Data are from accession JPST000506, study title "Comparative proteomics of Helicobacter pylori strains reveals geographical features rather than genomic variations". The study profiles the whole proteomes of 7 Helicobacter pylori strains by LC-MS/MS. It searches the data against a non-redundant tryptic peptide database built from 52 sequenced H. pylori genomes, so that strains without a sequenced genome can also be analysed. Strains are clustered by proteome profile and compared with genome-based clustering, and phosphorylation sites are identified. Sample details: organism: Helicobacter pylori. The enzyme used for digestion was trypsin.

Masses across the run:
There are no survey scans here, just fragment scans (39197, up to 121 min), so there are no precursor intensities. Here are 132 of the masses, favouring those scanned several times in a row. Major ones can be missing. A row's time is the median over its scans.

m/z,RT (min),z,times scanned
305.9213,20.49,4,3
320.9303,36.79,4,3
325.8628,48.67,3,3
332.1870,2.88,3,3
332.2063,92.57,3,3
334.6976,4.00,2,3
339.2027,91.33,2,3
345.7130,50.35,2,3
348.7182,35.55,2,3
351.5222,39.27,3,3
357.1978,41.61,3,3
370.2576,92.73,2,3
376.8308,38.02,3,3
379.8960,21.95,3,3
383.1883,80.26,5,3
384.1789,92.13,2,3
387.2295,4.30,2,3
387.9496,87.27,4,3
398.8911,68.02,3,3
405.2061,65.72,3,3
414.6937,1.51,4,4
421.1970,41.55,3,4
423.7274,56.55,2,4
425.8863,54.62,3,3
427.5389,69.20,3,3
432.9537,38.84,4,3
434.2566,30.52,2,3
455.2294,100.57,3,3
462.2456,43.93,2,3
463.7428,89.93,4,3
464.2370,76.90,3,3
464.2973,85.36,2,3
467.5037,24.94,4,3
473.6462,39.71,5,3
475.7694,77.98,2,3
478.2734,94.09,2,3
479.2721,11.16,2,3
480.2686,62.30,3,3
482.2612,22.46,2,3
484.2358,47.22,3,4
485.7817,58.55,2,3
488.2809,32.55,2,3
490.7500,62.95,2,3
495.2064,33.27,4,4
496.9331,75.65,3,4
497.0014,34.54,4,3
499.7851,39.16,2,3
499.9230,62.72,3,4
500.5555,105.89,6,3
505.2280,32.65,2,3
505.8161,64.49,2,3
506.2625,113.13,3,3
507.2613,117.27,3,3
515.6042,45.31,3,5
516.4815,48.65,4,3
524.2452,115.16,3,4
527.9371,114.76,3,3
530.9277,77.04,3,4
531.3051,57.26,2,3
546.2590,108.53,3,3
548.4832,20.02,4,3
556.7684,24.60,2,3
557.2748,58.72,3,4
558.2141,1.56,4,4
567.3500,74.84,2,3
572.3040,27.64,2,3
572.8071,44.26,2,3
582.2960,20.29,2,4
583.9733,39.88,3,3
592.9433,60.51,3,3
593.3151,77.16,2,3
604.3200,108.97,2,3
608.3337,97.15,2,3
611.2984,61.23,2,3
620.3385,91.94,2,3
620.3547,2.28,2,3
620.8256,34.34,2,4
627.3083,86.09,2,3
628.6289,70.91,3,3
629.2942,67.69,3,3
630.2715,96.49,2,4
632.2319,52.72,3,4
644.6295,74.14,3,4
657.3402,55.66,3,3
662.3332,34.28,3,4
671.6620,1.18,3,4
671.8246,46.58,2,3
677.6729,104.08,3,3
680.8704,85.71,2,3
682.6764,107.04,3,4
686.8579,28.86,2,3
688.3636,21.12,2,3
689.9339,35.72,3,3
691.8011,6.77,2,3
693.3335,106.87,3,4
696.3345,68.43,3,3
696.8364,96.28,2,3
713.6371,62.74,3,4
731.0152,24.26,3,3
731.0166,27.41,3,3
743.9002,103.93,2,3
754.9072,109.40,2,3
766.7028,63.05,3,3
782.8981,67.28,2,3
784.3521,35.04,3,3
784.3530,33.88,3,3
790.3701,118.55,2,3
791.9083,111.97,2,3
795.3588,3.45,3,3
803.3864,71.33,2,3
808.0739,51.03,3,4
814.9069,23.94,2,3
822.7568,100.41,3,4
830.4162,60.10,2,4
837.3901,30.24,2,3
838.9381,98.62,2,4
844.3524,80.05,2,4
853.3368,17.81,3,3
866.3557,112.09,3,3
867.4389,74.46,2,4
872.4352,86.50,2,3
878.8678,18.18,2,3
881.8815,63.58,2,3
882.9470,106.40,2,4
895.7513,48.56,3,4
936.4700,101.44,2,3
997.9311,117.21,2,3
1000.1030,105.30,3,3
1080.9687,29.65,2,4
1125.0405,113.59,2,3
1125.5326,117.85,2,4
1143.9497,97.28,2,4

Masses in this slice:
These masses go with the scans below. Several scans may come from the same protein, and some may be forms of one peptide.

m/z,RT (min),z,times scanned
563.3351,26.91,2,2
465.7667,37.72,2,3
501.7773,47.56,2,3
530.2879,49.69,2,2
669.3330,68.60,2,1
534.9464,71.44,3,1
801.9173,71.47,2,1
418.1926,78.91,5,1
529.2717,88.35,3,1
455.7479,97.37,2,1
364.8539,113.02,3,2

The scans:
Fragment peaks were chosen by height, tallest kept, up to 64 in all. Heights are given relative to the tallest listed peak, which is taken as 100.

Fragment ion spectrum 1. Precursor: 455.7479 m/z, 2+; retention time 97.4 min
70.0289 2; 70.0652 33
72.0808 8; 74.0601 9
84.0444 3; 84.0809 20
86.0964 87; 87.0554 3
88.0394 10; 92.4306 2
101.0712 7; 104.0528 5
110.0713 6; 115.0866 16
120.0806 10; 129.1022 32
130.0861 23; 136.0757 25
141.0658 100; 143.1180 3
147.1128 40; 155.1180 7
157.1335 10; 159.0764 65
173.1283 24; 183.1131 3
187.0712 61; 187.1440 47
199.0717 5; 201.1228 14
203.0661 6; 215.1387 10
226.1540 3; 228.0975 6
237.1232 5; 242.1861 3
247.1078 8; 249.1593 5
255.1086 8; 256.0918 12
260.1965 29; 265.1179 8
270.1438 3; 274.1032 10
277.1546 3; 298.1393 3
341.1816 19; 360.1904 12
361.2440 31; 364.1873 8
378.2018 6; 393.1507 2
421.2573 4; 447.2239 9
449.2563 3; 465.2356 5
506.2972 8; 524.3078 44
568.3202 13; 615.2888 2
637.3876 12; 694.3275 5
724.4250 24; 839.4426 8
Peak identities: 147.11 y1 | 260.20 y2 | 361.24 y3 | 524.31 y4 | 637.39 y5 | 724.43 y6 | 839.44 y7 | 187.07 b2 | 274.10 b3 | 129.10 y1-H2O | 130.09 y1-NH3 | 242.19 y2-H2O | 506.30 y4-H2O | 256.09 b3-H2O | 159.08 a2 | 173.13 SL-CO internal | 183.11 SL-H2O internal | 187.14 TL-CO internal | 201.12 SL internal | 203.07 DS internal | 215.14 TL internal | 237.12 YT-CO internal | 247.11 YT-H2O internal | 249.16 LY-CO internal | 265.12 YT internal | 277.15 LY internal | 360.19 LYT-H2O internal | 364.19 SLY internal | 378.20 LYT internal | 465.24 SLYT internal | 74.06 imm(T) | 84.08 imm(K-NH3) | 86.10 imm(L/I) | 88.04 imm(D) | 136.08 imm(Y)
Suggested sequence: ADSLYTLK (0.99)
Protein: Alpha-(1,3)-fucosyltransferase (HGK51_05085, A0ABD7CDU9)

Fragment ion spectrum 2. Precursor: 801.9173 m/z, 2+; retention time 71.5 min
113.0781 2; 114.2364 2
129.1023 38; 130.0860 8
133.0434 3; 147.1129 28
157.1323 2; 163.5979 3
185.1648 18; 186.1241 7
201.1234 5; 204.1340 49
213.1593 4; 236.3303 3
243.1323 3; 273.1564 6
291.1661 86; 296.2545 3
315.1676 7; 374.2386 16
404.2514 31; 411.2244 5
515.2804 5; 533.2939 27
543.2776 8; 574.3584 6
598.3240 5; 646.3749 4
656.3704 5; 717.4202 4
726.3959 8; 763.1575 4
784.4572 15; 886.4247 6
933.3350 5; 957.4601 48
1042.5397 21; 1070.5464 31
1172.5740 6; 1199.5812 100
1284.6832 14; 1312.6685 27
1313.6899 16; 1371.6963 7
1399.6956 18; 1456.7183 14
Peak identities: 147.11 y1 | 204.13 y2 | 291.17 y3 | 404.25 y4 | 533.29 y5 | 646.37 y6 | 717.42 y7 | 213.16 b2 | 598.32 b5 | 726.40 b7 | 886.42 b8 | 957.46 b9 | 1070.55 b10 | 1199.58 b11 | 1312.67 b12 | 1399.70 b13 | 1456.72 b14 | 129.10 y1-H2O | 130.09 y1-NH3 | 186.12 y2-H2O | 273.16 y3-H2O | 515.28 y5-H2O | 185.16 a2 | 1042.54 a10 | 1371.70 a13 | 201.12 IS internal | 243.13 IE internal | 133.04 imm(C(cam))
Suggested sequence: IVDRNGAC[Carbamidomethyl]AIEISGK (0.99)
Protein: Chaperone protein DnaK (dnaK, P55994)

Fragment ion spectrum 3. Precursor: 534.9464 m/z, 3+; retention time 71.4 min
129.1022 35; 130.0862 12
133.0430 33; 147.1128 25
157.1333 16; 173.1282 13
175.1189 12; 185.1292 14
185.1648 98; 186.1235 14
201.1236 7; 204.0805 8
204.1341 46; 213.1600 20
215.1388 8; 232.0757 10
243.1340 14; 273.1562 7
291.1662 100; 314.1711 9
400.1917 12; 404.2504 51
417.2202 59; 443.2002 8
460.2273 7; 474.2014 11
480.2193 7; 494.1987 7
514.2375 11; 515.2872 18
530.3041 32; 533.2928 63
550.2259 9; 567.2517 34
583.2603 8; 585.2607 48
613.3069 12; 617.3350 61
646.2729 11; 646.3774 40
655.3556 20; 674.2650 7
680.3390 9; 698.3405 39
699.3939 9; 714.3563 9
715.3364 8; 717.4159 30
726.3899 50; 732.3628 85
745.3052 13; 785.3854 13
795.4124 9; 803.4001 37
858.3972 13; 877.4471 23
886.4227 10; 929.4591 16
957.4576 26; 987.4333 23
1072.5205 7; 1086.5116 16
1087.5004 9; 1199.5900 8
Same neutral mass as scan 2, in a different charge state and at about the same time. The peaks in common include scan 2's b11, y1, y2, y3, y4, y5, y6 and y7.
Peak identities: 147.11 y1 | 204.13 y2 | 291.17 y3 | 404.25 y4 | 533.29 y5 | 646.38 y6 | 717.42 y7 | 877.45 y8 | 213.16 b2 | 655.36 b6 | 726.39 b7 | 886.42 b8 | 957.46 b9 | 1199.59 b11 | 129.10 y1-H2O | 130.09 y1-NH3 | 186.12 y2-H2O | 273.16 y3-H2O | 515.29 y5-H2O | 185.16 a2 | 929.46 a9 | 157.13 AI-CO internal | 173.13 IS-CO internal | 185.13 AI internal | 201.12 IS internal | 204.08 AC[Carbamidomethyl]-CO internal | 215.14 IE-CO internal | 232.08 AC[Carbamidomethyl] internal | 243.13 IE internal | 314.17 AIE internal | 443.20 DRNG internal | 474.20 C[Carbamidomethyl]AIE internal | 133.04 imm(C(cam))
Suggested sequence: IVDRNGAC[Carbamidomethyl]AIEISGK (0.99)
Protein: Chaperone protein DnaK (dnaK, P55994)

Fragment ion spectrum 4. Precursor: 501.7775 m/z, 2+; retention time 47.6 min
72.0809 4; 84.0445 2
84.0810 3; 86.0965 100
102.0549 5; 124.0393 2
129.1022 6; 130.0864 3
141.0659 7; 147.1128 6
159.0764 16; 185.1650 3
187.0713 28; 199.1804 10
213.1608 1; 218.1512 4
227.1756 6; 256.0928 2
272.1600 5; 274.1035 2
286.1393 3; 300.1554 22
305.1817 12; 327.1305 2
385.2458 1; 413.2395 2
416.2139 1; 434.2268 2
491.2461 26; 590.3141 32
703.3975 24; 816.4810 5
Peak identities: 147.11 y1 | 218.15 y2 | 305.18 y3 | 434.23 y4 | 491.25 y5 | 590.31 y6 | 703.40 y7 | 816.48 y8 | 187.07 b2 | 300.16 b3 | 413.24 b4 | 129.10 y1-H2O | 130.09 y1-NH3 | 416.21 y4-H2O | 159.08 a2 | 272.16 a3 | 385.25 a4 | 185.17 LV-CO internal | 199.18 IL-CO internal | 213.16 LV internal | 227.18 IL internal | 256.09 GES-H2O internal | 274.10 GES internal | 286.14 VGE internal | 72.08 imm(V) | 84.04 imm(E-H2O) | 84.08 imm(K-NH3) | 86.10 imm(L/I) | 102.05 imm(E)
Suggested sequence: GEILVGESAK (0.99)
Protein: Chaperone protein DnaK (dnaK, P55994)

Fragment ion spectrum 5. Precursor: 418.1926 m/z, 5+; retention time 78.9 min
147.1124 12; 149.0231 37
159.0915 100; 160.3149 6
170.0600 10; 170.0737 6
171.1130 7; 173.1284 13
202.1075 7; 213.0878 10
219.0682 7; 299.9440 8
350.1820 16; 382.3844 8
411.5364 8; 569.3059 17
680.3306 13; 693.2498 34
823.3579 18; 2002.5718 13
Peak identities: -
Suggested sequence: not identified

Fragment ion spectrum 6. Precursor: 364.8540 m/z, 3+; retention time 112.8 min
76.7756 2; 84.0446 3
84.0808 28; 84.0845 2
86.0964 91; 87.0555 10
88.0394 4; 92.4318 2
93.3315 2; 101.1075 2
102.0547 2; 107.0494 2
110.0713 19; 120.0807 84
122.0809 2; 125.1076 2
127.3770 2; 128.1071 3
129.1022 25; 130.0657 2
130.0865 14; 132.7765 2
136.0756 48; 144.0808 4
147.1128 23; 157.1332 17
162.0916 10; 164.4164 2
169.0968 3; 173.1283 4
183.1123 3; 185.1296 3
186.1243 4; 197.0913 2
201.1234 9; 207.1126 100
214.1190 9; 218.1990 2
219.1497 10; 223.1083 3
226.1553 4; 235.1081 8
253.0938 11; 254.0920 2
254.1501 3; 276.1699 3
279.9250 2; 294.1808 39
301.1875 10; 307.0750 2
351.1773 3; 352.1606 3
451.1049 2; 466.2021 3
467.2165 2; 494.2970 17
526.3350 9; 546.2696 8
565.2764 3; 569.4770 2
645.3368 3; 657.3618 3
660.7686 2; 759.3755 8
Peak identities: 147.11 y1 | 294.18 y2 | 546.27 y4 | 645.34 y5 | 759.38 y6 | 235.11 b2 | 129.10 y1-H2O | 130.09 y1-NH3 | 276.17 y2-H2O | 207.11 a2 | 186.12 VN-CO internal | 214.12 VN internal | 253.09 HD internal | 351.18 NVH internal | 352.16 VHD internal | 466.20 NVHD internal | 84.08 imm(K-NH3) | 87.06 imm(N) | 88.04 imm(D) | 101.11 imm(K) | 110.07 imm(H) | 120.08 imm(F)
Suggested sequence: SFVNVHDFK (0.99)
Protein: Alpha-(1,3)-fucosyltransferase (HGK51_05085, A0ABD7CDU9)

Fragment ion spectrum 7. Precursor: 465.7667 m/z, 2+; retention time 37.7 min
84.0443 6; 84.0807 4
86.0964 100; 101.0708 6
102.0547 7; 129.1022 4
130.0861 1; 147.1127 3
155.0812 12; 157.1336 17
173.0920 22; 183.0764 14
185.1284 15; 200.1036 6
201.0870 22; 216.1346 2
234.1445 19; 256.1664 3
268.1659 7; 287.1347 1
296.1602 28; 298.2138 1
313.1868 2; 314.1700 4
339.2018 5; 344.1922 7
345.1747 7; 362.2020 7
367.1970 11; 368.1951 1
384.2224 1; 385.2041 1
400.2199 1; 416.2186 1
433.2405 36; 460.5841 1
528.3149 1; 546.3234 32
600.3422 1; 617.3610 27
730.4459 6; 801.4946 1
Peak identities: 147.11 y1 | 234.14 y2 | 362.20 y3 | 433.24 y4 | 546.32 y5 | 617.36 y6 | 730.45 y7 | 201.09 b2 | 314.17 b3 | 385.20 b4 | 129.10 y1-H2O | 130.09 y1-NH3 | 216.13 y2-H2O | 344.19 y3-H2O | 345.17 y3-NH3 | 528.31 y5-H2O | 183.08 b2-H2O | 296.16 b3-H2O | 367.20 b4-H2O | 102.05 a1 | 173.09 a2 | 157.13 AL-CO internal | 185.13 AL internal | 200.10 AQ internal | 256.17 ALA internal | 287.13 AQS internal | 298.21 LAL internal | 313.19 LAQ internal | 384.22 ALAQ internal | 400.22 LAQS internal | 84.04 imm(E-H2O) | 84.08 imm(K-NH3) | 86.10 imm(L/I) | 101.07 imm(Q)
Suggested sequence: EALALAQSK (0.99)
Protein: Large ribosomal subunit protein uL16 (rplP, P56041)

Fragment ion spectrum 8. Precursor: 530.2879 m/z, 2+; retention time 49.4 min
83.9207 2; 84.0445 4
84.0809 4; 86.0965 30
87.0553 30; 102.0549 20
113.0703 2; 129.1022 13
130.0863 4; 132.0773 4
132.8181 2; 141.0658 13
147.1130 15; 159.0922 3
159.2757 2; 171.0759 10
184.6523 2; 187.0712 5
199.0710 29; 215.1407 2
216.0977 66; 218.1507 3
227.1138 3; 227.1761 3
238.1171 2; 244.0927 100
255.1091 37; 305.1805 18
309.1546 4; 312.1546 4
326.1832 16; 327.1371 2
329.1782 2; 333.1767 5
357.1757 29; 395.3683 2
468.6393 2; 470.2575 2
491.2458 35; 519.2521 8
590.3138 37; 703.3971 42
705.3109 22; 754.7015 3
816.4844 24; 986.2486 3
Against scan 4, this peptide measures about 57.02 Da heavier. Shared peaks include that scan's y1, y2, y3, y5, y6, y7 and y8. Shifted by that mass: that scan's b2 to 244.09, b3 to 357.18, b4 to 470.26.
Peak identities: 147.11 y1 | 218.15 y2 | 305.18 y3 | 491.25 y5 | 590.31 y6 | 703.40 y7 | 816.48 y8 | 244.09 b2 | 357.18 b3 | 470.26 b4 | 129.10 y1-H2O | 130.09 y1-NH3 | 87.06 a1 | 216.10 a2 | 329.18 a3 | 187.07 GE internal | 227.18 IL internal | 84.04 imm(E-H2O) | 84.08 imm(K-NH3) | 86.10 imm(L/I) | 102.05 imm(E)
Suggested sequence: [Carbamidomethyl]-GEILVGESAK (0.50); alternatively GE[Carbamidomethyl]ILVGESAK (0.20)
Protein: Chaperone protein DnaK (dnaK, P55994), if the peptide is right

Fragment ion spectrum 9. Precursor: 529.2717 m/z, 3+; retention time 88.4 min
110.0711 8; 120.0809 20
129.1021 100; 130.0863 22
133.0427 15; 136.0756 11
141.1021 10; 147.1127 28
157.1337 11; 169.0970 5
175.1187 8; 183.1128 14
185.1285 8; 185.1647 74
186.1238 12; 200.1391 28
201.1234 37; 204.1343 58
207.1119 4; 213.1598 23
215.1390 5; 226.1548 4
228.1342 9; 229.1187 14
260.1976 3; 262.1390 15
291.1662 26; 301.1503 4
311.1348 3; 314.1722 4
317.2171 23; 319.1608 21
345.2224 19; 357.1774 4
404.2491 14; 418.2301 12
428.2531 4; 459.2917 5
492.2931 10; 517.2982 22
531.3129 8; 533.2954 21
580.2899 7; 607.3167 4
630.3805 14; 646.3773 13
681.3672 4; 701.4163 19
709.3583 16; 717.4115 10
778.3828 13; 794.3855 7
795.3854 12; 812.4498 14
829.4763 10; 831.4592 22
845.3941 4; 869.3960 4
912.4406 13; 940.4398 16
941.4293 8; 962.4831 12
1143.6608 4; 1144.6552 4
Against scan 3, the neutral mass is about 17.02 Da lighter. The peaks in common include scan 3's b2, y1, y2, y3, y4, y5, y6 and y7. Moved by the same mass: scan 3's b7 to 709.36, b8 to 869.40, b9 to 940.44.
Peak identities: 147.11 y1 | 204.13 y2 | 291.17 y3 | 404.25 y4 | 533.30 y5 | 646.38 y6 | 717.41 y7 | 213.16 b2 | 709.36 b7 | 869.40 b8 | 940.44 b9 | 129.10 y1-H2O | 130.09 y1-NH3 | 186.12 y2-H2O | 185.16 a2 | 681.37 a7 | 912.44 a9 | 314.17 AIE internal | 133.04 imm(C(cam))
Suggested sequence: IVDRN[Ammonia-loss]GAC[Carbamidomethyl]AIEISGK (0.70)
Protein: Chaperone protein DnaK (dnaK, P55994), if the peptide is right

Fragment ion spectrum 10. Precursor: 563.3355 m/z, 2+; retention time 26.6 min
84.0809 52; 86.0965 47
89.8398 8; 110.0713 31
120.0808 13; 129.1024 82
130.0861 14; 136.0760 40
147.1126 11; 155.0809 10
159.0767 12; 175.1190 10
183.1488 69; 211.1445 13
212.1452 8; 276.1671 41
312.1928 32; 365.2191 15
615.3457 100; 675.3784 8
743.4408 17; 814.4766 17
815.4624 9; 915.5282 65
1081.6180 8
Peak identities: 175.12 y1 | 276.17 y2 | 615.35 y5 | 743.44 y6 | 814.48 y7 | 915.53 y8 | 211.14 b2 | 312.19 b3 | 365.22 b4-H2O | 183.15 a2 | 84.08 imm(K-NH3) | 86.10 imm(L/I)
Suggested sequence: PLTAKPLETR (0.99)
Protein: Large ribosomal subunit protein uL16 (rplP, P56041)

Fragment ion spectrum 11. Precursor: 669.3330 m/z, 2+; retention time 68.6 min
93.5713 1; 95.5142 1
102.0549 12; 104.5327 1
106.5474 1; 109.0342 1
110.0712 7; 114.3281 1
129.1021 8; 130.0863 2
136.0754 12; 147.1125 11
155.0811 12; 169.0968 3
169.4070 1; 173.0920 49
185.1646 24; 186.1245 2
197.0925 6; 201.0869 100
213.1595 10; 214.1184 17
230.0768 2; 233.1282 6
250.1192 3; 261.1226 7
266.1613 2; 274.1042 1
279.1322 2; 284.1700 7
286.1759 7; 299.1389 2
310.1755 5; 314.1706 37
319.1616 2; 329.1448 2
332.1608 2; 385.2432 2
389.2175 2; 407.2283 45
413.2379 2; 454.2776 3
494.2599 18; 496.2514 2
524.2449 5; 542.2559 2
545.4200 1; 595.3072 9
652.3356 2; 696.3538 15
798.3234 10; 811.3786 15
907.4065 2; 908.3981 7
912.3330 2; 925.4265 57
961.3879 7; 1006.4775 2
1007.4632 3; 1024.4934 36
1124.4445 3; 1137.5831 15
Peak identities: 147.11 y1 | 310.18 y2 | 407.23 y3 | 494.26 y4 | 595.31 y5 | 696.35 y6 | 811.38 y7 | 925.43 y8 | 1024.49 y9 | 1137.58 y10 | 201.09 b2 | 314.17 b3 | 413.24 b4 | 129.10 y1-H2O | 130.09 y1-NH3 | 389.22 y3-H2O | 907.41 y8-H2O | 908.40 y8-NH3 | 1006.48 y9-H2O | 1007.46 y9-NH3 | 173.09 a2 | 286.18 a3 | 385.24 a4 | 185.16 IV-CO internal | 186.12 VN-CO internal | 213.16 IV internal | 214.12 VN internal | 230.08 ND internal | 233.13 PY-CO internal | 261.12 PY internal | 329.14 VND internal | 102.05 imm(E) | 136.08 imm(Y)
Suggested sequence: AEIVNDTTSPYK (0.50); alternatively AELVNDTTSPYK (0.50)
Protein: Alpha-(1,3)-fucosyltransferase (HGK51_05085, A0ABD7CDU9)

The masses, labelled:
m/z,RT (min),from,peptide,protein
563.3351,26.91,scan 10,PLTAKPLETR,rplP
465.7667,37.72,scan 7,EALALAQSK,rplP
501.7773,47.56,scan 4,GEILVGESAK,dnaK
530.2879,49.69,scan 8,[Carbamidomethyl]-GEILVGESAK (uncertain),"dnaK, if the peptide is right"
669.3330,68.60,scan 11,AEIVNDTTSPYK (I or L uncertain),"Alpha-(1,3)-fucosyltransferase (A0ABD7CDU9)"
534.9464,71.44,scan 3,IVDRNGAC[Carbamidomethyl]AIEISGK,dnaK
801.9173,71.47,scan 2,IVDRNGAC[Carbamidomethyl]AIEISGK,dnaK
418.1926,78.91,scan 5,unassigned,-
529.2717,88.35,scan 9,IVDRN[Ammonia-loss]GAC[Carbamidomethyl]AIEISGK (uncertain),"dnaK, if the peptide is right"
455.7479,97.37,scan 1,ADSLYTLK,"Alpha-(1,3)-fucosyltransferase (A0ABD7CDU9)"
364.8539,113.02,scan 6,SFVNVHDFK,"Alpha-(1,3)-fucosyltransferase (A0ABD7CDU9)"

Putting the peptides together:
- Scans 1, 6 and 11: 3 peptides of Alpha-(1,3)-fucosyltransferase (HGK51_05085, A0ABD7CDU9). These scans cover residues 133-144, 147-154 and 277-285 of its 450 residues.
- Scans 2, 3 and 4: 2 peptides of Chaperone protein DnaK (dnaK, P55994). These scans cover residues 46-55 and 93-107 of its 620 residues. Scans 8 and 9 may belong here too.
- Scans 7 and 10: 2 peptides of Large ribosomal subunit protein uL16 (rplP, P56041). These scans cover residues 73-82 and 116-124 of its 141 residues.